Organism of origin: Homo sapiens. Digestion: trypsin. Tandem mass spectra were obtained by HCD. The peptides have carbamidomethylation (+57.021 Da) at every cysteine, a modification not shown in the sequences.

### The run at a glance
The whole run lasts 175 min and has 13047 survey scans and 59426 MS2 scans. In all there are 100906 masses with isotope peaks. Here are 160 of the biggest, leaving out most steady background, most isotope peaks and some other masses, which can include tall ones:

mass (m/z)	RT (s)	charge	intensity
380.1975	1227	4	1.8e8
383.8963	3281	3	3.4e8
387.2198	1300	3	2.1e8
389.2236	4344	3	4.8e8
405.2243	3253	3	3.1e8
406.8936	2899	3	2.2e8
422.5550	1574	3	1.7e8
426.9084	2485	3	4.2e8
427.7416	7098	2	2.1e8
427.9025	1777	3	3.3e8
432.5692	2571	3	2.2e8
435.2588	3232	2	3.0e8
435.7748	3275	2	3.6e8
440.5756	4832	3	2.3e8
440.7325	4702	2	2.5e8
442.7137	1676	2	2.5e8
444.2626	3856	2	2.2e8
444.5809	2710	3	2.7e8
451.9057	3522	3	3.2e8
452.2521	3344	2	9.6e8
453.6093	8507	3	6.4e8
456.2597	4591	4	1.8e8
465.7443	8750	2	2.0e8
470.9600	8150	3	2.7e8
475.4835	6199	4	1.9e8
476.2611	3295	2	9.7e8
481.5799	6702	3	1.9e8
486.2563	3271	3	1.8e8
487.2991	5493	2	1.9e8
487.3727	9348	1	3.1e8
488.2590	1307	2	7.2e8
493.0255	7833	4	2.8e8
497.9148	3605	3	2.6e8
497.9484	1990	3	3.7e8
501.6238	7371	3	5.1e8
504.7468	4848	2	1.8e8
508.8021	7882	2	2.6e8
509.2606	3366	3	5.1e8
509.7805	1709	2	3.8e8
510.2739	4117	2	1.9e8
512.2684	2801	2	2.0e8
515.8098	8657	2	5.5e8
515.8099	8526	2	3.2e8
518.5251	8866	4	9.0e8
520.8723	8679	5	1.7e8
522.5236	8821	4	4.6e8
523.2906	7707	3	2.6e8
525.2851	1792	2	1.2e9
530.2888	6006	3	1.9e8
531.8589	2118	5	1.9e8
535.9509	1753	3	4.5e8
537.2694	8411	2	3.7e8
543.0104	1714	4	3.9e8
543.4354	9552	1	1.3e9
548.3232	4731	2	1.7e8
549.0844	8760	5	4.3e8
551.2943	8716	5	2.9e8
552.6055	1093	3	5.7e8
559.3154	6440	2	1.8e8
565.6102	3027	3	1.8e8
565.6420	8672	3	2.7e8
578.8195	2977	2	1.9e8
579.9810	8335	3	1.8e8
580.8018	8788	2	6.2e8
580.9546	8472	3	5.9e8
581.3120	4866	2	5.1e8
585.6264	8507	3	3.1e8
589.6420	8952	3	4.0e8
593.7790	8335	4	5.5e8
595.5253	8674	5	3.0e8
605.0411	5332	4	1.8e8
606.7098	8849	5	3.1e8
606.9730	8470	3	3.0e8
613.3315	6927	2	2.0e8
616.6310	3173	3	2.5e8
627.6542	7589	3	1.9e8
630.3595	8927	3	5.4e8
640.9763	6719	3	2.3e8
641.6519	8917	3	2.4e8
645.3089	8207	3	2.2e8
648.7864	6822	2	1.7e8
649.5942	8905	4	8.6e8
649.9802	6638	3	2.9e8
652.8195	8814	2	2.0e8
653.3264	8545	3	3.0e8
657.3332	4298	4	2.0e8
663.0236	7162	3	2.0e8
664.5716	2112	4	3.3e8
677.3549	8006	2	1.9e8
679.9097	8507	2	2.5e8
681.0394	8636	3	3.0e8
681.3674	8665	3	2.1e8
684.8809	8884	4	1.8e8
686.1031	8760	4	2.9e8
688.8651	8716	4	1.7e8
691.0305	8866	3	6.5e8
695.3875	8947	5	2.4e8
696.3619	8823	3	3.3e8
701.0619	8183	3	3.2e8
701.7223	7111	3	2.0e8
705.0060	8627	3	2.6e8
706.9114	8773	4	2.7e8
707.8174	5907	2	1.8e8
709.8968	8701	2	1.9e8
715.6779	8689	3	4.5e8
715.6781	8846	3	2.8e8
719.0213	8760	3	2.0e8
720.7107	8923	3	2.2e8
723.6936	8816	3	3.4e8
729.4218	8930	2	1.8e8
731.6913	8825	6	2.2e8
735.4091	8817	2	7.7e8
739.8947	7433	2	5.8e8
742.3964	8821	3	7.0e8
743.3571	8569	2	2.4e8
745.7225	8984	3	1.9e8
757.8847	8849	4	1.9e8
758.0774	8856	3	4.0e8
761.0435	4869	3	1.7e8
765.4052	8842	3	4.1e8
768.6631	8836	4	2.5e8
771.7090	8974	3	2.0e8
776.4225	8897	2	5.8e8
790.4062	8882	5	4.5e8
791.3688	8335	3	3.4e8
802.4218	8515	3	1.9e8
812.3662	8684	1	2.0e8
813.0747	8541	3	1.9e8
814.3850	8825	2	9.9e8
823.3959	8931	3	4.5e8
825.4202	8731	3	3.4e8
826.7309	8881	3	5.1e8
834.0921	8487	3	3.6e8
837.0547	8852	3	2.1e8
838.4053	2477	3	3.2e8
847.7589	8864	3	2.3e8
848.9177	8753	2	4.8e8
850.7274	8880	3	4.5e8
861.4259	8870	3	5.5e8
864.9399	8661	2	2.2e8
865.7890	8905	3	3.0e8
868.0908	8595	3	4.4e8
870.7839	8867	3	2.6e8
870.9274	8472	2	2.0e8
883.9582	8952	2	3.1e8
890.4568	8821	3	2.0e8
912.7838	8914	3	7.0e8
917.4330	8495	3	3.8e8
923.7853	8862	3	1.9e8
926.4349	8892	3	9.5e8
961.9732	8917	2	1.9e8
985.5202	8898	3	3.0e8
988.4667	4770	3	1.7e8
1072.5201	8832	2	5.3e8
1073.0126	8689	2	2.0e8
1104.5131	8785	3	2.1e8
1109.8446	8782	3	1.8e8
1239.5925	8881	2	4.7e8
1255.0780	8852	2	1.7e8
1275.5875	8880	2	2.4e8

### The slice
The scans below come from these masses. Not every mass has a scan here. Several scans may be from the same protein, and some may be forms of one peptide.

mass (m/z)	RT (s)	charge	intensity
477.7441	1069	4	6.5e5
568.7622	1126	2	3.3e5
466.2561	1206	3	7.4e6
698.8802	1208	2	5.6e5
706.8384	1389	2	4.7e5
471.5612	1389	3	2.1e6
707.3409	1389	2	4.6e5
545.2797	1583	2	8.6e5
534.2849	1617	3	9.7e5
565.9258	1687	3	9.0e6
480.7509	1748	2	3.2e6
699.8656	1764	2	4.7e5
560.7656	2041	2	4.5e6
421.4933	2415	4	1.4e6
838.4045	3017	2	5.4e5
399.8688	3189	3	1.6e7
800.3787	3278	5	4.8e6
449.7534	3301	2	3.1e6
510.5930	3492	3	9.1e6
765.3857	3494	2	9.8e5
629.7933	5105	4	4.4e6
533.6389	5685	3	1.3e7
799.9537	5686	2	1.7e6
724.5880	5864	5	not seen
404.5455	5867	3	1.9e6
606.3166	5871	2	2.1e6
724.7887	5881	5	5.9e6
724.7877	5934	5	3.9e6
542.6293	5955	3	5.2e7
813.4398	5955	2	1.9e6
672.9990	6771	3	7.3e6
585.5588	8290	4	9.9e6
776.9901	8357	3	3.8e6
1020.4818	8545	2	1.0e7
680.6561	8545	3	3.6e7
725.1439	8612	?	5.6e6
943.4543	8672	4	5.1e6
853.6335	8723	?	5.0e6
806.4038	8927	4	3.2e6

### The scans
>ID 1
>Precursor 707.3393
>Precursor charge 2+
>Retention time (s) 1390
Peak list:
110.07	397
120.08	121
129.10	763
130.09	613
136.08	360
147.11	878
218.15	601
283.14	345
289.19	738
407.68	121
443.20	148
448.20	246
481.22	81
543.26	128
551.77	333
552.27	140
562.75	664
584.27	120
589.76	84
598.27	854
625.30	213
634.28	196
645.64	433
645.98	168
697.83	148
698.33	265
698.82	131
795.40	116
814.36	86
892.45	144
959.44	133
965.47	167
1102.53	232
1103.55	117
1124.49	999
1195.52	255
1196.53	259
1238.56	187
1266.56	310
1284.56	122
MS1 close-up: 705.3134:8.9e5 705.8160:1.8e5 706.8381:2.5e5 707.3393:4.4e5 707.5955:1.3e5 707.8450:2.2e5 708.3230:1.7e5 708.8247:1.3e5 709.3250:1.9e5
Marked peaks:
147.11	y(1) +K
218.15	y(2) +A
289.19	y(3) +A
965.47	y(9)
1102.53	y(10) +H
551.77	y(10)^2
625.30	y(11)^2 +F
448.20	b(3) +YFH
1124.49	b(9)
562.75	b(9)^2
1195.52	b(10) +A
598.27	b(10)^2
1266.56	b(11) +A
129.10	y(1)-H2O
130.09	y(1)-NH3
543.26	y(10)-NH3^2
283.14	a(2)
1238.56	a(11)
697.83	parent-H2O^2
698.33	parent-NH3^2
110.07	imm. H
120.08	imm. F
136.08	imm. Y
1196.53	b(10) iso1
Ranking:
1. YFHARGNYDAAK with an M+1 precursor, probability 0.99

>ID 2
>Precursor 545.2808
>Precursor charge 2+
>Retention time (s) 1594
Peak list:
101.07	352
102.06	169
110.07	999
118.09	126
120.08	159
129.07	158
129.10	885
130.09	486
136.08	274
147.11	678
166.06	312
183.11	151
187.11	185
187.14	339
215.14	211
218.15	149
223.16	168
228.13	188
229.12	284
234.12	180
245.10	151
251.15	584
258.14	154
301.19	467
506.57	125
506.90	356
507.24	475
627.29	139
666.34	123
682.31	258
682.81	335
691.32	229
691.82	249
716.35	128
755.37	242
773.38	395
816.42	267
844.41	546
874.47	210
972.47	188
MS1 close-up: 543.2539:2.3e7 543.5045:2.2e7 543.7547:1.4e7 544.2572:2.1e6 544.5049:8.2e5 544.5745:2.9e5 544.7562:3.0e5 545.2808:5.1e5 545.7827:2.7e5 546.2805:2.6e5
Marked peaks:
118.09	y(1) +V
691.32	y(7)
716.35	b(6)
773.38	b(7) +G
844.41	b(8) +A
972.47	b(9) +Q
228.13	y(2)-H2O
229.12	y(2)-NH3
755.37	b(7)-H2O
102.06	a(1)
215.14	a(2)
816.42	a(8)
101.07	imm. Q
Ranking:
1. EIRESTGAQV, probability 0.99

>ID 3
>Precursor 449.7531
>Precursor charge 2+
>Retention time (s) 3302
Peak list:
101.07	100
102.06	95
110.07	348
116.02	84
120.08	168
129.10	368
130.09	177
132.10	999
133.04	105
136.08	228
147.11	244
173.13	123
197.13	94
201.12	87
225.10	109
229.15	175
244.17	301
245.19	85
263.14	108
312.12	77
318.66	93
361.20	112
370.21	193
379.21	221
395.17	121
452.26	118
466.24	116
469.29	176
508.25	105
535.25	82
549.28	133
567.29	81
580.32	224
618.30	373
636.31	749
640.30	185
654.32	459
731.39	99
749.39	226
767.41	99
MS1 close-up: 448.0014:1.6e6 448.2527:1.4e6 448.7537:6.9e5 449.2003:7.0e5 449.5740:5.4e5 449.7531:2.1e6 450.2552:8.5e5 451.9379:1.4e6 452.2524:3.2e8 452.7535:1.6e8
Marked peaks:
132.10	y(1) +L
245.19	y(2) +I
379.21	b(3) +LQH
466.24	b(4) +S
567.29	b(5) +T
654.32	b(6) +S
767.41	b(7) +I
361.20	b(3)-H2O
549.28	b(5)-H2O
636.31	b(6)-H2O
318.66	b(6)-H2O^2
749.39	b(7)-H2O
173.13	internal SI-CO
201.12	internal SI
225.10	internal HS
101.07	imm. Q
110.07	imm. H
Ranking:
1. LQHSTSIL, probability 0.99

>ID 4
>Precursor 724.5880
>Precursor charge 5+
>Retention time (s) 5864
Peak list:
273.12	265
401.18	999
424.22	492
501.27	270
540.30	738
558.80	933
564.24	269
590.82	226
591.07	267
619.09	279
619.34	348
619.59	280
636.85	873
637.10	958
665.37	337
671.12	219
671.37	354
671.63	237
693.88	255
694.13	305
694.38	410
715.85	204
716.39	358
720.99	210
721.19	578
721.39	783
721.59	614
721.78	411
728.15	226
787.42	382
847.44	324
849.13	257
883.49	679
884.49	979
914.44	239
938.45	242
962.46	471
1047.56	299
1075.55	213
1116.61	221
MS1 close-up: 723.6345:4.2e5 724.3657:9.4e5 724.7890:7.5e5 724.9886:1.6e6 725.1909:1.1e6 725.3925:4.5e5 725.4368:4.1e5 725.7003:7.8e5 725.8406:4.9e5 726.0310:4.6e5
Marked peaks:
847.44	y(8)
424.22	y(8)^2
962.46	y(9) +N(+0.98)
1075.55	y(10) +I
938.45	b(8)
787.42	b(20)^3
720.99	parent-H2O^5
721.19	parent-NH3^5
721.39	parent-NH3^5 iso1
721.59	parent-NH3^5 iso2
721.78	parent-NH3^5 iso3
Ranking:
1. SLPREEPELRPRPPRPLDSHLAIN(+0.98)GSANRQSK, probability 0.60

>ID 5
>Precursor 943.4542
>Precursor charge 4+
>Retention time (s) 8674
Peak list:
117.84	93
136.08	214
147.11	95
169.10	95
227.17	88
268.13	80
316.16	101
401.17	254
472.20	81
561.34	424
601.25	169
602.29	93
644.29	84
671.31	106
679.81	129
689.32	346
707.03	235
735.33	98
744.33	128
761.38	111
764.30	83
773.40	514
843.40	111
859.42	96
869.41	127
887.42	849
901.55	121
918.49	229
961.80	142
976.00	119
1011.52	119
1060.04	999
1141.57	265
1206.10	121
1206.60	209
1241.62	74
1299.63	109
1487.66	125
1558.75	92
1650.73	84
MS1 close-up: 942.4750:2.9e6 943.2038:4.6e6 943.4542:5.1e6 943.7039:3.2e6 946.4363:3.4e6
Marked peaks:
147.11	y(1) +K
561.34	y(5)
901.55	y(8) +LNI
918.49	y(17)^2
976.00	y(18)^2 +N(+0.98)
1011.52	y(19)^2 +A
1060.04	y(20)^2 +P
707.03	y(20)^3
1141.57	y(21)^2 +Y
761.38	y(21)^3
1206.10	y(22)^2 +E
1241.62	y(23)^2 +A
602.29	b(6)
689.32	b(7) +S
887.42	b(9) +PT
644.29	b(13)^2
679.81	b(14)^2 +A
1487.66	b(15) +E
744.33	b(15)^2
1650.73	b(16) +Y
671.31	b(7)-H2O
869.41	b(9)-H2O
735.33	b(15)-H2O^2
859.42	a(9)
169.10	internal PA
316.16	internal PAF
401.17	internal PSTD
472.20	internal PSTDA
601.25	internal PSTDAE
136.08	imm. Y
1206.60	y(22)^2 iso1
Ranking:
1. TSARDASPTPSTDAEYPAN(+0.98)GSGADRIYDLNIPAFVK with an M+2 precursor, probability 0.90

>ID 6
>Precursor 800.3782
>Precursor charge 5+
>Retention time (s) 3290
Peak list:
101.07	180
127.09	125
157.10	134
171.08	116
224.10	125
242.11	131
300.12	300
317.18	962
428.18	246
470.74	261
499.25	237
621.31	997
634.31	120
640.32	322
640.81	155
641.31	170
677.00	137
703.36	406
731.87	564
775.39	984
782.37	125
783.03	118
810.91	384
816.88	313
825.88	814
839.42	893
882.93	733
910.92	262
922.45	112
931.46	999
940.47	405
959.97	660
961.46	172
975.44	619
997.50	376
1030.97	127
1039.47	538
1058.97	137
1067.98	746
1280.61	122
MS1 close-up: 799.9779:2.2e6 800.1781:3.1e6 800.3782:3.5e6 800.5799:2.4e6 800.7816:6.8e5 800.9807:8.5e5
Marked peaks: none made
Ranking: none found

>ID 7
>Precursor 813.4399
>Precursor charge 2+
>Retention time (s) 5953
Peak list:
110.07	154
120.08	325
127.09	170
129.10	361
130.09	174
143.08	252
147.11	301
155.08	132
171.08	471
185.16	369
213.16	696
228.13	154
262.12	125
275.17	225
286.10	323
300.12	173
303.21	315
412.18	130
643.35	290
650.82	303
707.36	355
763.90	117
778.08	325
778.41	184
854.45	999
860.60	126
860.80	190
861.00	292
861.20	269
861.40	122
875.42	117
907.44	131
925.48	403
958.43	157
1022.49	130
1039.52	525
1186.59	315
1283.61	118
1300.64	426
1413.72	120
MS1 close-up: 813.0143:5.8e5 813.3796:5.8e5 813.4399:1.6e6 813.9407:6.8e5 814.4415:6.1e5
Marked peaks:
147.11	y(1) +K
303.21	y(2) +R
643.35	y(5) +PQD
854.45	y(7) +PN
925.48	y(8) +A
1039.52	y(9) +N
1186.59	y(10) +F
1300.64	y(11) +N
650.82	y(11)^2
1413.72	y(12) +I
707.36	y(12)^2
763.90	y(13)^2 +L
213.16	b(2) +VL
129.10	y(1)-H2O
130.09	y(1)-NH3
1022.49	y(9)-NH3
1283.61	y(11)-NH3
185.16	a(2)
228.13	internal IN
262.12	internal NF
120.08	imm. F
Ranking:
1. VLINFNAPNPQDRK, probability 0.99

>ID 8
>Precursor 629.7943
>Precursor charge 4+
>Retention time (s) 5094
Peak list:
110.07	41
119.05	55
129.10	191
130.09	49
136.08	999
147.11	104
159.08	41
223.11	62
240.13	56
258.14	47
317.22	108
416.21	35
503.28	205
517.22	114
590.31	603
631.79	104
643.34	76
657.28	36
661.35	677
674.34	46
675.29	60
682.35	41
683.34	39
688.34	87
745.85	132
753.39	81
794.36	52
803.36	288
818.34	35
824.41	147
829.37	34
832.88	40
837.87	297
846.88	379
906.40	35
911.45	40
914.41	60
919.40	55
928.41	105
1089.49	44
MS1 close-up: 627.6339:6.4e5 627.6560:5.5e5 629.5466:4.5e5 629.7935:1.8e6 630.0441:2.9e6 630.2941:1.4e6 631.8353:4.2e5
Marked peaks:
147.11	y(1) +K
317.22	y(3) +GL
503.28	y(5) +GE
590.31	y(6) +S
661.35	y(7) +A
824.41	y(8) +Y
911.45	y(9) +S
258.14	b(2) +KE
517.22	b(5) +SGN(+0.98)
675.29	b(7) +GT
631.79	b(12)^2
688.34	b(13)^2 +L
745.85	b(14)^2 +D
803.36	b(15)^2 +D
846.88	b(16)^2 +S
928.41	b(17)^2 +Y
129.10	y(1)-H2O
130.09	y(1)-NH3
643.34	y(7)-H2O
240.13	b(2)-H2O
657.28	b(7)-H2O
794.36	b(15)-H2O^2
837.87	b(16)-H2O^2
919.40	b(17)-H2O^2
159.08	internal GT
136.08	imm. Y
Ranking:
1. KESGN(+0.98)GTLSRACLDDSYASGEGLK, probability 0.95

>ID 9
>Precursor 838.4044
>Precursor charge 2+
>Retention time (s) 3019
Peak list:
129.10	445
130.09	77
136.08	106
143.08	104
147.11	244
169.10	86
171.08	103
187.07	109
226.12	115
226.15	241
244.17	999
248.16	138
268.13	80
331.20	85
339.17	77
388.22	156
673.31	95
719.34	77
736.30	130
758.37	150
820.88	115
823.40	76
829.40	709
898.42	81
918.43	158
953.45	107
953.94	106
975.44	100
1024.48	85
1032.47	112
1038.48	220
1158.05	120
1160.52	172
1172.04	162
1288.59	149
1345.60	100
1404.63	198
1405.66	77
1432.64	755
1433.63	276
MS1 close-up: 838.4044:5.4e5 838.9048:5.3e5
Marked peaks:
147.11	y(1) +K
244.17	y(2) +P
331.20	y(3) +S
388.22	y(4) +G
758.37	y(8)
918.43	b(8)
975.44	b(9) +G
1032.47	b(10) +G
1160.52	b(11) +Q
1288.59	b(12) +Q
1345.60	b(13) +G
673.31	b(13)^2
1432.64	b(14) +S
129.10	y(1)-H2O
130.09	y(1)-NH3
226.15	y(2)-H2O
171.08	a(2)
829.40	parent-H2O^2
136.08	imm. Y
Ranking:
1. (-17.03)-QSAYERSLGGQQGSPK, probability 0.99

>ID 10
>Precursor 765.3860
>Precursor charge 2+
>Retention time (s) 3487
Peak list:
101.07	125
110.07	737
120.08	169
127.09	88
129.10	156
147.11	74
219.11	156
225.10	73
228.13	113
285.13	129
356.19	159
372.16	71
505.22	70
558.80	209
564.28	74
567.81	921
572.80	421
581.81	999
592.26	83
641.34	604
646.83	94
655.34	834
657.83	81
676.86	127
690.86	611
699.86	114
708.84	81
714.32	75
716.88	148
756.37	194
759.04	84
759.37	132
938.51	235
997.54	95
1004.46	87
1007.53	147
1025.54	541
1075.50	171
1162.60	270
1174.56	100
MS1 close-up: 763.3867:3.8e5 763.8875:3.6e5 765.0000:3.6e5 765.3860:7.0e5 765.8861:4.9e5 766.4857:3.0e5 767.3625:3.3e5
Marked peaks:
505.22	y(4)
592.26	y(5) +S
1004.46	y(8) +RQQ
1075.50	y(9) +A
1174.56	y(10) +V
708.84	y(12)^2 +NQ
228.13	b(2) +LN
356.19	b(3) +Q
938.51	b(8)
1025.54	b(9) +S
1162.60	b(10) +H
581.81	b(10)^2
655.34	b(11)^2 +F
690.86	b(12)^2 +A
1007.53	b(9)-H2O
572.80	b(10)-H2O^2
646.83	b(11)-NH3^2
756.37	parent-H2O^2
219.11	internal FA
225.10	internal SH
285.13	internal HF
372.16	internal SHF
101.07	imm. Q
110.07	imm. H
120.08	imm. F
Ranking:
1. LNQVARQQSHFAM, probability 0.99

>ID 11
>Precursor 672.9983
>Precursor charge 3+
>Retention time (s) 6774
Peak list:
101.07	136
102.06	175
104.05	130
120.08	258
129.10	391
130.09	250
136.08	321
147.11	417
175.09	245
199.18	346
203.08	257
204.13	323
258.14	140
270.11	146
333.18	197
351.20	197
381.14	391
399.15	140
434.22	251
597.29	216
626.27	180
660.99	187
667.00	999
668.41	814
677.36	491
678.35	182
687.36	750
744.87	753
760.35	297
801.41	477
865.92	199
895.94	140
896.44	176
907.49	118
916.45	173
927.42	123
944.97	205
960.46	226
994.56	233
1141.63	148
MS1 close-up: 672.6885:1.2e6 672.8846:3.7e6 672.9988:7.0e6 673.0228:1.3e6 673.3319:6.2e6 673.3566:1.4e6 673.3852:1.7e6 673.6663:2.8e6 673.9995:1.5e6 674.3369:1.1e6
Marked peaks:
147.11	y(1) +K
333.18	y(3) +GE
434.22	y(4) +T
597.29	y(5) +Y
760.35	y(6) +Y
960.46	y(8) +SL
687.36	y(12)^2
744.87	y(13)^2 +D
801.41	y(14)^2 +I
865.92	y(15)^2 +E
916.45	y(16)^2 +T
944.97	y(17)^2 +G
129.10	y(1)-H2O
130.09	y(1)-NH3
258.14	y(2)-H2O
678.35	y(12)-H2O^2
270.11	b(3)-NH3
399.15	b(4)-NH3
626.27	b(6)-H2O
101.07	a(1)
667.00	parent-H2O^3
102.06	imm. E
136.08	imm. Y
Ranking:
1. QGTEIDGRSISLYYTGEK, probability 0.99

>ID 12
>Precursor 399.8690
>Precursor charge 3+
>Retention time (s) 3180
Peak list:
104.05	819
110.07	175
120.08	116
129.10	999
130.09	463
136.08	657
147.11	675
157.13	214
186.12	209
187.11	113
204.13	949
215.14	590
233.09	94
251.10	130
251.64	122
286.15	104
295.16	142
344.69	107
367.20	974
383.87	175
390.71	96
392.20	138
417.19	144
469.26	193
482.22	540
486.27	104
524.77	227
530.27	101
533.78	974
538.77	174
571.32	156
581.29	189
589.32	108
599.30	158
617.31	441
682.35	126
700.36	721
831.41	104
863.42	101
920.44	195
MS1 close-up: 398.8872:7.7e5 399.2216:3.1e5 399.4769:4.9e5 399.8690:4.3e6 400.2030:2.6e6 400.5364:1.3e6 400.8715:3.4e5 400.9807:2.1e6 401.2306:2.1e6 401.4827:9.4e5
Marked peaks:
581.29	y(4)
469.26	y(7)^2 +RLS
417.19	b(3) +(+42.01)-MSR
530.27	b(4) +L
617.31	b(5) +S
599.30	b(5)-H2O
233.09	a(2)
589.32	a(5)
104.05	imm. M
136.08	imm. Y
Ranking:
1. (+42.01)-MSRLSWGYR, probability 0.90

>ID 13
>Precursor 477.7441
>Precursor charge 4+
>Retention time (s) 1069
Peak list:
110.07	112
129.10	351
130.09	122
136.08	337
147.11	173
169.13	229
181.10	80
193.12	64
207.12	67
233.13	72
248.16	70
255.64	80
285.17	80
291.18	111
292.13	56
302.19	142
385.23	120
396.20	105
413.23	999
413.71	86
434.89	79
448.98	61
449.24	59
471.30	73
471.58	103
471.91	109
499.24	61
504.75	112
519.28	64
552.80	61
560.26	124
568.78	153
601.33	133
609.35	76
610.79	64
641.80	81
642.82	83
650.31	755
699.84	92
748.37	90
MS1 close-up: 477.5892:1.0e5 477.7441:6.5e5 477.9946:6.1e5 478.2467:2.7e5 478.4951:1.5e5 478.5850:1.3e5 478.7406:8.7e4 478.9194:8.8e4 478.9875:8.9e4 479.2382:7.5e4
Marked peaks:
147.11	y(1) +K
248.16	y(2) +T
504.75	y(9)^2
568.78	y(10)^2 +Q
650.31	y(11)^2 +Y
699.84	y(12)^2 +V
748.37	y(13)^2 +P
499.24	y(13)^3
285.17	b(3) +RAG
413.23	b(4) +Q
207.12	b(4)^2
255.64	b(5)^2 +P
129.10	y(1)-H2O
130.09	y(1)-NH3
560.26	y(10)-NH3^2
641.80	y(11)-NH3^2
396.20	b(4)-NH3
385.23	a(4)
292.13	internal YQ
136.08	imm. Y
Ranking:
1. RAGQPVYQQGRACTSTK, probability 0.99

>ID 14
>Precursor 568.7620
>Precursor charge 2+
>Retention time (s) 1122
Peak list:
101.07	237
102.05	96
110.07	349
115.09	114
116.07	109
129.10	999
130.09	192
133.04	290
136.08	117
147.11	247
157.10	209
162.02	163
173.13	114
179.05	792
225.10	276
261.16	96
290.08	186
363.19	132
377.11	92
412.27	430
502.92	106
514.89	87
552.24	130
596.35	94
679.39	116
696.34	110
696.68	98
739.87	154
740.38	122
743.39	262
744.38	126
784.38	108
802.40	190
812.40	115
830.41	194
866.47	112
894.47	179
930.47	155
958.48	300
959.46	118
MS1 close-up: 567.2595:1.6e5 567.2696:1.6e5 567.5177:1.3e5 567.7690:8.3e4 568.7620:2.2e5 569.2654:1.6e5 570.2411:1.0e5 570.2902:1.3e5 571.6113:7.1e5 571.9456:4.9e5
Marked peaks:
179.05	y(1) +C
157.10	b(2) +GV
412.27	b(4) +VR
596.35	b(6) +PS
743.39	b(7) +M(+15.99)
830.41	b(8) +S
958.48	b(9) +Q
290.08	y(2)-NH3
377.11	y(3)-NH3
679.39	b(7)-CH4SO
363.19	b(7)-H2O^2
812.40	b(8)-H2O
129.10	a(2)
101.07	imm. Q
133.04	imm. C(cam)
Ranking:
1. GVVRPSM(+15.99)SQC, probability 0.95

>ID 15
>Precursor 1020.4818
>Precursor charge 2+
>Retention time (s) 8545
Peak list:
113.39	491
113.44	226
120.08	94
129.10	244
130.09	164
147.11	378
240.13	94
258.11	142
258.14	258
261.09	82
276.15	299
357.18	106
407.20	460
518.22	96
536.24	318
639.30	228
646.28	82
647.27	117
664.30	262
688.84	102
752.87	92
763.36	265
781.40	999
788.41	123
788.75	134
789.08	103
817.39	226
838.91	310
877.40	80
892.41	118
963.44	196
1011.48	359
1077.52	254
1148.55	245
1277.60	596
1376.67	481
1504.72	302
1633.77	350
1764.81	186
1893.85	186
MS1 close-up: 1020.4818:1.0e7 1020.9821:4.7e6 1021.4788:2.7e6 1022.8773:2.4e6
Marked peaks:
147.11	y(1) +K
276.15	y(2) +E
407.20	y(3) +M
536.24	y(4) +E
664.30	y(5) +Q
763.36	y(6) +V
892.41	y(7) +E
963.44	y(8) +A
781.40	y(13)^2
838.91	y(14)^2 +D
877.40	b(7)
1077.52	b(9) +SI
1148.55	b(10) +A
1277.60	b(11) +E
639.30	b(11)^2
1376.67	b(12) +V
688.84	b(12)^2
1504.72	b(13) +Q
752.87	b(13)^2
1633.77	b(14) +E
817.39	b(14)^2
1764.81	b(15) +M
1893.85	b(16) +E
129.10	y(1)-H2O
130.09	y(1)-NH3
258.14	y(2)-H2O
518.22	y(4)-H2O
646.28	y(5)-H2O
647.27	y(5)-NH3
1011.48	parent-H2O^2
258.11	internal QE
261.09	internal EM
357.18	internal EVQ
120.08	imm. F
Ranking:
1. FTDDLRESIAEVQEMEK, probability 0.99

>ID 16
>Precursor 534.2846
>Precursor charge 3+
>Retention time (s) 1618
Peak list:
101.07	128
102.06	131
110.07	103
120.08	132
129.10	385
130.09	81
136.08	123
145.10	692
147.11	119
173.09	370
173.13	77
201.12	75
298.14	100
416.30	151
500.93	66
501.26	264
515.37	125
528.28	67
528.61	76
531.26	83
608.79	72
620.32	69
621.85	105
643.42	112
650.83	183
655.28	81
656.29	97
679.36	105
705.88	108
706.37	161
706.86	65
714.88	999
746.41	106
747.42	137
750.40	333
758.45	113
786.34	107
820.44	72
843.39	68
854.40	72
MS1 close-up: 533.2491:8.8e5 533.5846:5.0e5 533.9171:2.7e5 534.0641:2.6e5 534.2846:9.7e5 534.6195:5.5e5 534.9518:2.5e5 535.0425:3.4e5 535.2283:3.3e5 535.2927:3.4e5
Marked peaks:
147.11	y(1) +K
416.30	y(3) +LR
515.37	y(4) +V
643.42	y(5) +Q
758.45	y(6) +D
621.85	y(10)^2
679.36	y(11)^2 +D
714.88	y(12)^2 +A
750.40	y(13)^2 +A
173.09	b(2) +TA
843.39	b(8)
129.10	y(1)-H2O
130.09	y(1)-NH3
705.88	y(12)-H2O^2
706.37	y(12)-NH3^2
145.10	a(2)
528.28	parent-H2O^3
528.61	parent-NH3^3
101.07	imm. Q
102.06	imm. E
Ranking:
1. TAADRQAEDQVLRK, probability 0.99

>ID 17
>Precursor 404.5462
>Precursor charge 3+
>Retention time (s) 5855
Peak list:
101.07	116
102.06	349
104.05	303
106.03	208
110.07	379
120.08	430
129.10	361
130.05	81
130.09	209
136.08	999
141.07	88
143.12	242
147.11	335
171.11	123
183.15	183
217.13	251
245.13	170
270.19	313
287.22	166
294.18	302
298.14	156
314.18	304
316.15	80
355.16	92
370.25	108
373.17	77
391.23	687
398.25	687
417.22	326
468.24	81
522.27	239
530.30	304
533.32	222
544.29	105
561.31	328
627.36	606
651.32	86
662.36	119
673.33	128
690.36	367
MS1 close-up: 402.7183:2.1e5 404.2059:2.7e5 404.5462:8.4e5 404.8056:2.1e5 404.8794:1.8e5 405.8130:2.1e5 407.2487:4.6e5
Marked peaks:
147.11	y(1) +K
294.18	y(2) +F
391.23	y(3) +P
522.27	y(4) +M
651.32	y(5) +E
270.19	b(2) +RL
398.25	b(3) +Q
561.31	b(4) +Y
690.36	b(5) +E
129.10	y(1)-H2O
130.09	y(1)-NH3
544.29	b(4)-NH3
673.33	b(5)-NH3
370.25	a(3)
533.32	a(4)
662.36	a(5)
217.13	internal PF-CO
245.13	internal PF
101.07	imm. Q
102.06	imm. E
104.05	imm. M
120.08	imm. F
136.08	imm. Y
Ranking:
1. RLQYEMPFK, probability 0.99

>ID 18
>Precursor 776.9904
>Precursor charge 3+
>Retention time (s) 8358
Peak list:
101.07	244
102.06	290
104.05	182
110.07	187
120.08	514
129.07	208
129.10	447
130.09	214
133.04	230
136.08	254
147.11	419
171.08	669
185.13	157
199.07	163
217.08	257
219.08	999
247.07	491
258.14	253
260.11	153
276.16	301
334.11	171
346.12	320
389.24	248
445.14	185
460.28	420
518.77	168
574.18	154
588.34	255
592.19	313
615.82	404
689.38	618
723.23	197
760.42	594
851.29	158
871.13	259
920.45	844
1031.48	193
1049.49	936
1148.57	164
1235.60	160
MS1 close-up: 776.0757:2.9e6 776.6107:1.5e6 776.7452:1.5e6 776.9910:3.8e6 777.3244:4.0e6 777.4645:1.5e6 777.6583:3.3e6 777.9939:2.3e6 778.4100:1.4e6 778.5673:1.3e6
Marked peaks:
147.11	y(1) +K
276.16	y(2) +E
389.24	y(3) +L
460.28	y(4) +A
588.34	y(5) +Q
689.38	y(6) +T
760.42	y(7) +A
920.45	y(8) +C
1049.49	y(9) +E
1148.57	y(10) +V
1235.60	y(11) +S
247.07	b(2) +DM
334.11	b(3) +S
592.19	b(5) +EE
723.23	b(6) +M
851.29	b(7) +Q
129.10	y(1)-H2O
130.09	y(1)-NH3
258.14	y(2)-H2O
1031.48	y(9)-H2O
445.14	b(4)-H2O
574.18	b(5)-H2O
219.08	a(2)
185.13	internal AL
199.07	internal SE-H2O
217.08	internal SE
260.11	internal MQ
346.12	internal SEE
101.07	imm. Q
102.06	imm. E
104.05	imm. M
133.04	imm. C(cam)
Ranking:
1. DMSEEMQQDSVECATQALEK, probability 0.99

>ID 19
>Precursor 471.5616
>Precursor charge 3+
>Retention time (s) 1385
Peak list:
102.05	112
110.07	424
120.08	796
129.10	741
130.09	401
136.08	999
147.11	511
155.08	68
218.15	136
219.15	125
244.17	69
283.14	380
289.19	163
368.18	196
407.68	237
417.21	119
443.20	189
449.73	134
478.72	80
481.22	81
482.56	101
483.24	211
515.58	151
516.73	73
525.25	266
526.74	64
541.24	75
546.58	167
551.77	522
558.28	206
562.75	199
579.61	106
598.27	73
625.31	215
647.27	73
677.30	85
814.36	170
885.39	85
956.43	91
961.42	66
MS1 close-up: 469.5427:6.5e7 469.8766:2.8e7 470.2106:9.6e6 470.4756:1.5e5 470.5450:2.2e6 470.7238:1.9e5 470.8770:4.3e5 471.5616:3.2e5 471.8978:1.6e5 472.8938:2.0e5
Marked peaks:
147.11	y(1) +K
218.15	y(2) +A
289.19	y(3) +A
483.24	y(9)^2
551.77	y(10)^2 +H
368.18	y(10)^3
625.31	y(11)^2 +F
417.21	y(11)^3
562.75	b(9)^2
598.27	b(10)^2 +A
129.10	y(1)-H2O
130.09	y(1)-NH3
283.14	a(2)
110.07	imm. H
120.08	imm. F
136.08	imm. Y
Ranking:
1. YFHARGNYDAAK, probability 0.99

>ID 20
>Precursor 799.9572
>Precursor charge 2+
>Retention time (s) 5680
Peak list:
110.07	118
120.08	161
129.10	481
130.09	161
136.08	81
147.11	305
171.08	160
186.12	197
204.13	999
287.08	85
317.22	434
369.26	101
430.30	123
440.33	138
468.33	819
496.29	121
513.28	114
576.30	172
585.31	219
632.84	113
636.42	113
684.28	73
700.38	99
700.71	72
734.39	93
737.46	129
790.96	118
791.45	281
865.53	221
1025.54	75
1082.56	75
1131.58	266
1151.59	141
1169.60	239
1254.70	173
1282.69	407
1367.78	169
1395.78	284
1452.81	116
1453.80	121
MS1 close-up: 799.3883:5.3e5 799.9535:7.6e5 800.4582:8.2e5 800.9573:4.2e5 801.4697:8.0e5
Marked peaks:
147.11	y(1) +K
204.13	y(2) +G
317.22	y(3) +I
430.30	y(4) +L
734.39	y(7) +CGS
1131.58	y(11)
369.26	b(3) +RLV
468.33	b(4) +V
636.42	b(6) +PA
737.46	b(7) +T
865.53	b(8) +Q
513.28	b(9)^2 +C
1169.60	b(11) +GS
585.31	b(11)^2
1282.69	b(12) +L
1395.78	b(13) +I
129.10	y(1)-H2O
130.09	y(1)-NH3
186.12	y(2)-H2O
1151.59	b(11)-H2O
576.30	b(11)-H2O^2
632.84	b(12)-H2O^2
440.33	a(4)
1254.70	a(12)
1367.78	a(13)
791.45	parent-NH3^2
Ranking:
1. RLVVPATQCGSLIGK, probability 0.99

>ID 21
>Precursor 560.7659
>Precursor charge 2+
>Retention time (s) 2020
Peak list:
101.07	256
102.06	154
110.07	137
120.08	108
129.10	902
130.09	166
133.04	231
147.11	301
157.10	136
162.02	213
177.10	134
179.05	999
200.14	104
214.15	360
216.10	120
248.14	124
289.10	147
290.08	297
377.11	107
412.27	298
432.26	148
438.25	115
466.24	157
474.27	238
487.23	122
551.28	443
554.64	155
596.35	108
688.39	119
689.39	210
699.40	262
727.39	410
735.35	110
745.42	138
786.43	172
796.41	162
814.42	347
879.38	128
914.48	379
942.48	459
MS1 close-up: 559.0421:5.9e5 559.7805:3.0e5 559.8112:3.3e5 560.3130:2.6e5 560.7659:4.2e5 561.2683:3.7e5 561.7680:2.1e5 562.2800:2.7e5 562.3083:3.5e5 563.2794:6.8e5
Relative to scan 14, the neutral mass is about 15.99 Da lighter. Shared peaks include that scan's b(2), b(4), b(6) and y(1). Shifted by that mass: that scan's b(7) to 727.39, b(8) to 814.42, b(9) to 942.48.
Marked peaks:
179.05	y(1) +C
157.10	b(2) +GV
412.27	b(4) +VR
596.35	b(6) +PS
727.39	b(7) +M
814.42	b(8) +S
942.48	b(9) +Q
289.10	y(2)-H2O
290.08	y(2)-NH3
377.11	y(3)-NH3
796.41	b(8)-H2O
129.10	a(2)
699.40	a(7)
786.43	a(8)
914.48	a(9)
216.10	internal SQ
101.07	imm. Q
133.04	imm. C(cam)
Ranking:
1. GVVRPSMSQC, probability 0.99

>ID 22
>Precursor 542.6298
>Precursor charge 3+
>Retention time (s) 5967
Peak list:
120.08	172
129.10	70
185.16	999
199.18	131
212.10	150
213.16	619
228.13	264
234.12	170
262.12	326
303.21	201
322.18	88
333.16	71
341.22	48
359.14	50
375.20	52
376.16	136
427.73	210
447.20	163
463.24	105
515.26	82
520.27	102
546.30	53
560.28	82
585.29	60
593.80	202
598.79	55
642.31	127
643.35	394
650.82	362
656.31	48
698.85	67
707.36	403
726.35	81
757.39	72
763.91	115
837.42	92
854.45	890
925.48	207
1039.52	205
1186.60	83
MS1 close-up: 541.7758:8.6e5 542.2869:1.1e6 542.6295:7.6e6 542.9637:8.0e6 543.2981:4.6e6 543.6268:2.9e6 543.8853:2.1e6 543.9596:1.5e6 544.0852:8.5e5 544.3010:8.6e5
Same neutral mass as scan 7, in a different charge state and at about the same time. The peaks in common include scan 7's y(5), y(7), y(8), y(9), y(10), y(11)^2, y(12)^2 and y(13)^2.
Marked peaks:
303.21	y(2) +RK
546.30	y(4) +QD
643.35	y(5) +P
322.18	y(5)^2
757.39	y(6) +N
854.45	y(7) +P
427.73	y(7)^2
925.48	y(8) +A
463.24	y(8)^2
1039.52	y(9) +N
520.27	y(9)^2
1186.60	y(10) +F
593.80	y(10)^2
650.82	y(11)^2 +N
707.36	y(12)^2 +I
763.91	y(13)^2 +L
213.16	b(2) +VL
129.10	y(1)-H2O
837.42	y(7)-NH3
585.29	y(10)-NH3^2
642.31	y(11)-NH3^2
698.85	y(12)-NH3^2
185.16	a(2)
212.10	internal PN
228.13	internal IN
234.12	internal NF-CO
262.12	internal NF
333.16	internal FNA
341.22	internal LIN
375.20	internal INF
376.16	internal NFN
447.20	internal NFNA
120.08	imm. F
Ranking:
1. VLINFNAPNPQDRK, probability 0.99

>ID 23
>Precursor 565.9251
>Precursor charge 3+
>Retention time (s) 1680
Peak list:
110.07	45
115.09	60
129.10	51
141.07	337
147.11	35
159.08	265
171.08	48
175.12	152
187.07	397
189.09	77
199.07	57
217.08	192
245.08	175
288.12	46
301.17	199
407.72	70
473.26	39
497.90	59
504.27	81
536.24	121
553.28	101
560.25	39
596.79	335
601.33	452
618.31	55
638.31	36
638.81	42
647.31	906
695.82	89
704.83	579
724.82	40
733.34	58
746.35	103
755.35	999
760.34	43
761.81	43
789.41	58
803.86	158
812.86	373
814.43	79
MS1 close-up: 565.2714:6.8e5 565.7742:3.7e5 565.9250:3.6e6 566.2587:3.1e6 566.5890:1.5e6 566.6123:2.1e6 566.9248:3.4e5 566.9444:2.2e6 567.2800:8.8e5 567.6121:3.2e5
Marked peaks:
175.12	y(1) +R
504.27	y(4) +SLE
601.33	y(5) +P
301.17	y(5)^2
789.41	y(7) +ST
473.26	y(8)^2 +R
553.28	y(9)^2 +C
596.79	y(10)^2 +S
647.31	y(11)^2 +T
704.83	y(12)^2 +D
755.35	y(13)^2 +T
812.86	y(14)^2 +D
187.07	b(2) +AD
288.12	b(3) +T
638.31	y(11)-H2O^2
695.82	y(12)-H2O^2
746.35	y(13)-H2O^2
803.86	y(14)-H2O^2
159.08	a(2)
560.25	parent-NH3^3
171.08	internal TS-H2O
189.09	internal TS
199.07	internal DT-H2O
217.08	internal DT
638.81	y(11)-H2O^2 iso1
Ranking:
1. ADTDTSCRSTPSLER, probability 0.99

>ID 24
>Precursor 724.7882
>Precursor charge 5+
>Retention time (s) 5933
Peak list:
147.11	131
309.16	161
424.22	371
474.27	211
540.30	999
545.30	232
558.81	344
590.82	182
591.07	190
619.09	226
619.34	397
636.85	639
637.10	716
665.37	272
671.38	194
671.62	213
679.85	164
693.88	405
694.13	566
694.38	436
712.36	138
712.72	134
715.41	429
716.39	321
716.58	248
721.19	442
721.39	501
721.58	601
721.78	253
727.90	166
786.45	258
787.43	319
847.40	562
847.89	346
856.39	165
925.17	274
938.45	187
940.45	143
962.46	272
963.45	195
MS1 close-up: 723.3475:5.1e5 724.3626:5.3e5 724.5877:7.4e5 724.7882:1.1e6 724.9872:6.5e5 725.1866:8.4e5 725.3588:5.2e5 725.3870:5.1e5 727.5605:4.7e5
Marked peaks:
147.11	y(1) +K
424.22	y(8)^2
962.46	y(9) +N(+0.98)
712.36	b(6)
938.45	b(8) +PE
712.72	b(18)^3
787.43	b(20)^3 +SH
721.19	parent-NH3^5
721.39	parent-NH3^5 iso1
721.58	parent-NH3^5 iso2
721.78	parent-NH3^5 iso3
Ranking:
1. SLPREEPELRPRPPRPLDSHLAIN(+0.98)GSANRQSK with an M+1 precursor, probability 0.55

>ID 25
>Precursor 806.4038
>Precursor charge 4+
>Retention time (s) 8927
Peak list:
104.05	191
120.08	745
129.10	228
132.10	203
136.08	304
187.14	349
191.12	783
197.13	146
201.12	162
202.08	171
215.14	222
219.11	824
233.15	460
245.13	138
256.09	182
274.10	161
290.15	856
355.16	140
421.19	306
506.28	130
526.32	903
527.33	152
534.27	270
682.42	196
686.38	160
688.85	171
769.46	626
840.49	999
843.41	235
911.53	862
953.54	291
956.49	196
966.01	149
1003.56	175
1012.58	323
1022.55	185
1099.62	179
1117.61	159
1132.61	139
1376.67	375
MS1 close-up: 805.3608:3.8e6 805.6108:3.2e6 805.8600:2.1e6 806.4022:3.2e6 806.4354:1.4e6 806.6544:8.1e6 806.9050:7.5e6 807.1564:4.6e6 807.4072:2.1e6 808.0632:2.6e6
Marked peaks:
132.10	y(1) +L
233.15	y(2) +T
526.32	y(5) +PPV
682.42	y(6) +R
769.46	y(7) +S
840.49	y(8) +A
911.53	y(9) +A
1012.58	y(10) +T
1099.62	y(11) +S
219.11	b(2) +AF
290.15	b(3) +A
421.19	b(4) +M
534.27	b(5) +I
1003.56	b(9)
1132.61	b(10) +E
1376.67	b(12) +ED
688.85	b(12)^2
215.14	y(2)-H2O
191.12	a(2)
506.28	a(5)
197.13	internal PV
201.12	internal VT
202.08	internal NS
245.13	internal MI
104.05	imm. M
120.08	imm. F
Ranking:
1. AFAMIIDKLEEDINSSMTNSTAASRPPVTL, probability 0.99

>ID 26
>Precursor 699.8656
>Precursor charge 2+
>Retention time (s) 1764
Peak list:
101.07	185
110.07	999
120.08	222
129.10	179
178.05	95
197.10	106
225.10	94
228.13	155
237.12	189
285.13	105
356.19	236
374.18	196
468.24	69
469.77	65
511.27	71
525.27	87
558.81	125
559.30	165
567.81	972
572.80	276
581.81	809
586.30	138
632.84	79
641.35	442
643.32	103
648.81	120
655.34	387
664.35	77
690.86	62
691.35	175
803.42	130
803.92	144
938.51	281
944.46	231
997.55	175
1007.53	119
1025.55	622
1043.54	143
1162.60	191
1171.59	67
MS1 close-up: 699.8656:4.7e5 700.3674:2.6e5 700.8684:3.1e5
Compared with scan 10, the neutral mass is about 131.04 Da lighter. Recurring here: that scan's b(2), b(3), b(8), b(9), b(10), b(10)^2 and b(11)^2. Shifted by that mass, divided by the ion's charge: scan 10's y(4) to 374.18 (y(3) here), y(9) to 944.46 (y(8) here), y(10) to 1043.54 (y(9) here), y(12)^2 to 643.32 (y(11)^2 here).
Marked peaks:
237.12	y(2) +FA
374.18	y(3) +H
944.46	y(8)
1043.54	y(9) +V
1171.59	y(10) +Q
586.30	y(10)^2
643.32	y(11)^2 +N
228.13	b(2) +LN
356.19	b(3) +Q
938.51	b(8)
469.77	b(8)^2
1025.55	b(9) +S
1162.60	b(10) +H
581.81	b(10)^2
655.34	b(11)^2 +F
1007.53	b(9)-H2O
572.80	b(10)-H2O^2
997.55	a(9)
690.86	parent-H2O^2
691.35	parent-NH3^2
197.10	internal SH-CO
225.10	internal SH
285.13	internal HF
101.07	imm. Q
110.07	imm. H
120.08	imm. F
Ranking:
1. LNQVARQQSHFA, probability 0.99

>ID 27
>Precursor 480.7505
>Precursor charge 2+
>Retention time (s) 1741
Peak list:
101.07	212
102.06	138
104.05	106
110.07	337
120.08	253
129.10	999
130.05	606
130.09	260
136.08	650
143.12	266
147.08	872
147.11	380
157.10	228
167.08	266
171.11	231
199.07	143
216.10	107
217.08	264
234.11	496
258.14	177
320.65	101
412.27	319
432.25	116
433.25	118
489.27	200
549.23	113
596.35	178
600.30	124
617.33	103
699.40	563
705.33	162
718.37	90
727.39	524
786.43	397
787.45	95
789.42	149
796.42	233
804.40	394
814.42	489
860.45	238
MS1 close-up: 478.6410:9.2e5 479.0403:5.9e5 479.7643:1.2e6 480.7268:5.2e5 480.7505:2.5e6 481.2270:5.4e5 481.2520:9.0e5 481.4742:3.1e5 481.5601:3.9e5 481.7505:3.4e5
Compared with scan 21, the neutral mass is about 160.03 Da lighter. Recurring here: scan 21's b(2), b(4), b(6), b(7) and b(8).
Marked peaks:
147.08	y(1) +Q
234.11	y(2) +S
549.23	y(5) +PSM
705.33	y(6) +R
804.40	y(7) +V
157.10	b(2) +GV
412.27	b(4) +VR
596.35	b(6) +PS
727.39	b(7) +M
814.42	b(8) +S
130.05	y(1)-NH3
216.10	y(2)-H2O
217.08	y(2)-NH3
796.42	b(8)-H2O
129.10	a(2)
699.40	a(7)
786.43	a(8)
101.07	imm. Q
104.05	imm. M
Ranking:
1. GVVRPSMSQ, probability 0.99

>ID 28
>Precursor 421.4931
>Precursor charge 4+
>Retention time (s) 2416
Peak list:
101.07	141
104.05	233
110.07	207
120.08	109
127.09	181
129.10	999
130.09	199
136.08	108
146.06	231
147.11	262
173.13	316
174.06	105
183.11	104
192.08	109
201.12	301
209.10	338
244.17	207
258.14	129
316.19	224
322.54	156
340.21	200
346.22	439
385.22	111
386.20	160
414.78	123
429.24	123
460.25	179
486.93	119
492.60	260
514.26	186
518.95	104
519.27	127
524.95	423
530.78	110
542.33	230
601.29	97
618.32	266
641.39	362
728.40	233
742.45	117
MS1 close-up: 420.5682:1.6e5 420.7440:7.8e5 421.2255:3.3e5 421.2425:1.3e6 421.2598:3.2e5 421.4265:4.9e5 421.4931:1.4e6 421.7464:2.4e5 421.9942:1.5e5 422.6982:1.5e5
Marked peaks:
147.11	y(1) +K
618.32	y(5)
209.10	b(2) +AH
129.10	y(1)-H2O
130.09	y(1)-NH3
258.14	y(2)-NH3
385.22	y(3)-H2O
386.20	y(3)-NH3
514.26	y(4)-NH3
601.29	y(5)-NH3
101.07	imm. Q
110.07	imm. H
120.08	imm. F
Ranking:
1. AHIRFKPTLSQQQK with an M+1 precursor, probability 0.60

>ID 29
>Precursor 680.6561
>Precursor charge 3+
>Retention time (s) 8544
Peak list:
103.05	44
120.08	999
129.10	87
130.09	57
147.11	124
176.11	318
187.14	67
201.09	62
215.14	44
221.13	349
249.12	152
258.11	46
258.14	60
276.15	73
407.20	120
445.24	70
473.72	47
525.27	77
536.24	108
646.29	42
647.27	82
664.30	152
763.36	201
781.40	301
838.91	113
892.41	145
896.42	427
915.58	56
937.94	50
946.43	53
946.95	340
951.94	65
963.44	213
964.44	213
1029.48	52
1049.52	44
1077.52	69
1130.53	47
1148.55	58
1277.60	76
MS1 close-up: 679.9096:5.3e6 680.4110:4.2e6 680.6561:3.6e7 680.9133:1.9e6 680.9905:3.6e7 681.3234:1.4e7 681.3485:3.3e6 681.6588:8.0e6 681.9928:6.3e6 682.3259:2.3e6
The same neutral mass as scan 15, in a different charge state and at about the same time. The peaks in common include that scan's y(3), y(4), y(5), y(6), y(7), y(8), y(13)^2 and y(14)^2.
Marked peaks:
147.11	y(1) +K
276.15	y(2) +E
407.20	y(3) +M
536.24	y(4) +E
664.30	y(5) +Q
763.36	y(6) +V
892.41	y(7) +E
963.44	y(8) +A
781.40	y(13)^2
838.91	y(14)^2 +D
896.42	y(15)^2 +D
946.95	y(16)^2 +T
249.12	b(2) +FT
964.44	b(8)
1077.52	b(9) +I
1148.55	b(10) +A
1277.60	b(11) +E
129.10	y(1)-H2O
130.09	y(1)-NH3
258.14	y(2)-H2O
646.29	y(5)-H2O
647.27	y(5)-NH3
937.94	y(16)-H2O^2
946.43	b(8)-H2O
473.72	b(8)-H2O^2
221.13	a(2)
1049.52	a(9)
201.09	internal AE
258.11	internal QE
120.08	imm. F
Ranking:
1. FTDDLRESIAEVQEMEK, probability 0.99

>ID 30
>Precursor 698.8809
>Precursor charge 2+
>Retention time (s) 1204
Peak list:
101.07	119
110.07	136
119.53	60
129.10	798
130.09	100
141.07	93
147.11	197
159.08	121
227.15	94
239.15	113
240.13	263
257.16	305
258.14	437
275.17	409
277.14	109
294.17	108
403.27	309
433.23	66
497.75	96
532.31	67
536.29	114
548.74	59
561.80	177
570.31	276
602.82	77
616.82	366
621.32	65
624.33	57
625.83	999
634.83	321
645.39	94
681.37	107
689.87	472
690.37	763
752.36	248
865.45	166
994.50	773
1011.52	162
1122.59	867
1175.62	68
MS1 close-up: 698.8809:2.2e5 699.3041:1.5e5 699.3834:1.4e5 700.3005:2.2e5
Marked peaks:
147.11	y(1) +K
275.17	y(2) +Q
403.27	y(3) +K
532.31	y(4) +E
645.39	y(5) +L
294.17	b(2) +HR
536.29	b(4) +IE
752.36	b(6) +SE
865.45	b(7) +L
433.23	b(7)^2
994.50	b(8) +E
497.75	b(8)^2
1122.59	b(9) +K
561.80	b(9)^2
625.83	b(10)^2 +Q
129.10	y(1)-H2O
130.09	y(1)-NH3
257.16	y(2)-H2O
258.14	y(2)-NH3
277.14	b(2)-NH3
616.82	b(10)-H2O^2
689.87	parent-H2O^2
690.37	parent-NH3^2
101.07	imm. Q
110.07	imm. H
Ranking:
1. HRIESELEKQK, probability 0.99

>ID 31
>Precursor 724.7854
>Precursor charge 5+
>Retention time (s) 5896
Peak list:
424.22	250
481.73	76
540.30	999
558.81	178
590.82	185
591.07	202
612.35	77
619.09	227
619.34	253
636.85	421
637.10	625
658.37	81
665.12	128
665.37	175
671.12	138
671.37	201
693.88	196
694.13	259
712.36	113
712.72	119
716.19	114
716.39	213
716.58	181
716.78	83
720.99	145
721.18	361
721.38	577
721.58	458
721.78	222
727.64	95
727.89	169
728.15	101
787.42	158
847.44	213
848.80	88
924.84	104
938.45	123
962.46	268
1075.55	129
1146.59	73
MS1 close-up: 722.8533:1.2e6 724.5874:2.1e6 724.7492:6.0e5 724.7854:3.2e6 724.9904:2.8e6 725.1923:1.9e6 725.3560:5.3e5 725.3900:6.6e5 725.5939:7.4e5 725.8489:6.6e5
Marked peaks:
847.44	y(8)
424.22	y(8)^2
962.46	y(9) +N(+0.98)
481.73	y(9)^2
1075.55	y(10) +I
1146.59	y(11) +A
712.36	b(6)
938.45	b(8) +PE
712.72	b(18)^3
787.42	b(20)^3 +SH
848.80	b(22)^3 +LA
924.84	b(24)^3 +IN(+0.98)
720.99	parent-H2O^5
721.18	parent-NH3^5
721.38	parent-NH3^5 iso1
721.58	parent-NH3^5 iso2
721.78	parent-NH3^5 iso3
Ranking:
1. SLPREEPELRPRPPRPLDSHLAIN(+0.98)GSANRQSK with an M+1 precursor, probability 0.70

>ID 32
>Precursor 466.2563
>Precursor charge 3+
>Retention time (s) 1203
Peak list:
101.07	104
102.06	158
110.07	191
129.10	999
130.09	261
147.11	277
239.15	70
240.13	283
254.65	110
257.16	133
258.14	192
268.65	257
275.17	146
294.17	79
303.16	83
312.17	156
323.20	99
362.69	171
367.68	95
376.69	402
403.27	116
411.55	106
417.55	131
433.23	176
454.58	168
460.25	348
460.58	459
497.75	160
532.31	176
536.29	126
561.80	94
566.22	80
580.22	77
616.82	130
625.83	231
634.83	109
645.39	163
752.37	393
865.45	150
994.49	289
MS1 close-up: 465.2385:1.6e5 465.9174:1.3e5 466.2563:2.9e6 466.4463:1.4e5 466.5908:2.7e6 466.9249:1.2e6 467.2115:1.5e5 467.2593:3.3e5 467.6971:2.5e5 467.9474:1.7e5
The same neutral mass as scan 30, at another charge and at about the same time. The peaks in common include that scan's b(8)^2, b(9)^2, b(10)^2, y(1), y(2), y(3), y(4) and y(5).
Marked peaks:
147.11	y(1) +K
275.17	y(2) +Q
403.27	y(3) +K
532.31	y(4) +E
645.39	y(5) +L
323.20	y(5)^2
294.17	b(2) +HR
536.29	b(4) +IE
268.65	b(4)^2
312.17	b(5)^2 +S
752.37	b(6) +E
376.69	b(6)^2
865.45	b(7) +L
433.23	b(7)^2
994.49	b(8) +E
497.75	b(8)^2
561.80	b(9)^2 +K
625.83	b(10)^2 +Q
129.10	y(1)-H2O
130.09	y(1)-NH3
257.16	y(2)-H2O
258.14	y(2)-NH3
303.16	b(5)-H2O^2
367.68	b(6)-H2O^2
616.82	b(10)-H2O^2
460.25	parent-H2O^3
460.58	parent-NH3^3
101.07	imm. Q
102.06	imm. E
110.07	imm. H
Ranking:
1. HRIESELEKQK, probability 0.99

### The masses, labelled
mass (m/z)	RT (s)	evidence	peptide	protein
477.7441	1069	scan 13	RAGQPVYQQGRACTSTK	MICAL1
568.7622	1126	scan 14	GVVRPSM(+15.99)SQC	IQSEC1
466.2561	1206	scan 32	HRIESELEKQK	IQSEC1
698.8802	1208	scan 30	HRIESELEKQK	IQSEC1
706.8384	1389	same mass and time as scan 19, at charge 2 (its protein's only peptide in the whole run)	YFHARGNYDAAK	SAA1 (or a close relative) (rests on one peptide)
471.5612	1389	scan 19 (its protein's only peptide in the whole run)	YFHARGNYDAAK	SAA1 (or a close relative) (rests on one peptide)
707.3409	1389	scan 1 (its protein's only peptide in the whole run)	YFHARGNYDAAK with an M+1 precursor	SAA1 (or a close relative) (rests on one peptide)
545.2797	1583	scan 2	EIRESTGAQV	PCBP1 (or a close relative)
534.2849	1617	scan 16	TAADRQAEDQVLRK	MICAL1
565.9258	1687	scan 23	ADTDTSCRSTPSLER	IQSEC1
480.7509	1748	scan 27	GVVRPSMSQ	IQSEC1
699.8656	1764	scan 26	LNQVARQQSHFA	PCBP1
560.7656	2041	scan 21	GVVRPSMSQC	IQSEC1
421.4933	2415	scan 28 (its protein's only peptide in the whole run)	AHIRFKPTLSQQQK with an M+1 precursor (uncertain)	ITIH4, if the peptide is right (rests on one peptide)
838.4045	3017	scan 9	(-17.03)-QSAYERSLGGQQGSPK	IQSEC1
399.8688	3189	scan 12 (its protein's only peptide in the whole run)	(+42.01)-MSRLSWGYR	CA13 (rests on one peptide)
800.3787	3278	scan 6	unlabelled	-
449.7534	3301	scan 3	LQHSTSIL	IQSEC1
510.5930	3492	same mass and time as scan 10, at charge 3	LNQVARQQSHFAM	PCBP1
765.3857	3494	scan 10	LNQVARQQSHFAM	PCBP1
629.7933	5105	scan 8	KESGN(+0.98)GTLSRACLDDSYASGEGLK	IQSEC1
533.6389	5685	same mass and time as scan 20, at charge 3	RLVVPATQCGSLIGK	PCBP1
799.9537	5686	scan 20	RLVVPATQCGSLIGK	PCBP1
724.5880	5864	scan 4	SLPREEPELRPRPPRPLDSHLAIN(+0.98)GSANRQSK (uncertain)	IQSEC1, if the peptide is right
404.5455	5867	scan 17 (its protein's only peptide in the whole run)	RLQYEMPFK	IL1RAPL1 (rests on one peptide)
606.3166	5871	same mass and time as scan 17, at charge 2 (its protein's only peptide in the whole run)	RLQYEMPFK	IL1RAPL1 (rests on one peptide)
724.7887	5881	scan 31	SLPREEPELRPRPPRPLDSHLAIN(+0.98)GSANRQSK with an M+1 precursor (uncertain)	IQSEC1, if the peptide is right
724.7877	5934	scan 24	SLPREEPELRPRPPRPLDSHLAIN(+0.98)GSANRQSK with an M+1 precursor (uncertain)	IQSEC1, if the peptide is right
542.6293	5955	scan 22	VLINFNAPNPQDRK	IQSEC1
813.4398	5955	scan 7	VLINFNAPNPQDRK	IQSEC1
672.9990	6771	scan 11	QGTEIDGRSISLYYTGEK	NCL
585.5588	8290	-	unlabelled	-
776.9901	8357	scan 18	DMSEEMQQDSVECATQALEK	DYNLL1
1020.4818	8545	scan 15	FTDDLRESIAEVQEMEK	IQSEC1
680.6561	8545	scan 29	FTDDLRESIAEVQEMEK	IQSEC1
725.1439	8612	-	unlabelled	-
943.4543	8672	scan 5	TSARDASPTPSTDAEYPAN(+0.98)GSGADRIYDLNIPAFVK with an M+2 precursor	NCK2
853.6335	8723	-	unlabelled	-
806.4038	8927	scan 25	AFAMIIDKLEEDINSSMTNSTAASRPPVTL	PCBP1

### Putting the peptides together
- Scans 2, 10, 20, 25 and 26: 5 peptides of Poly(rC)-binding protein 1 (PCBP1, Q15365). These scans cover residues 71-115, 122-131 and 238-250 of its 356 residues. 1 of the peptides could also come from a close relative.
- Scans 3, 7, 8, 9, 14, 15, 21, 22, 23, 27, 29, 30 and 32: 9 peptides of IQ motif and SEC7 domain-containing protein 1 (IQSEC1, Q6DN90). These scans cover residues 84-91, 353-367, 404-419, 838-851, 853-890 and 895-918 of its 963 residues. Scans 4, 24 and 31 may belong here too.
- Scans 13 and 16: 2 peptides of [F-actin]-monooxygenase MICAL1 (MICAL1, Q8TDZ2). These scans cover residues 70-86 and 1023-1036 of its 1067 residues.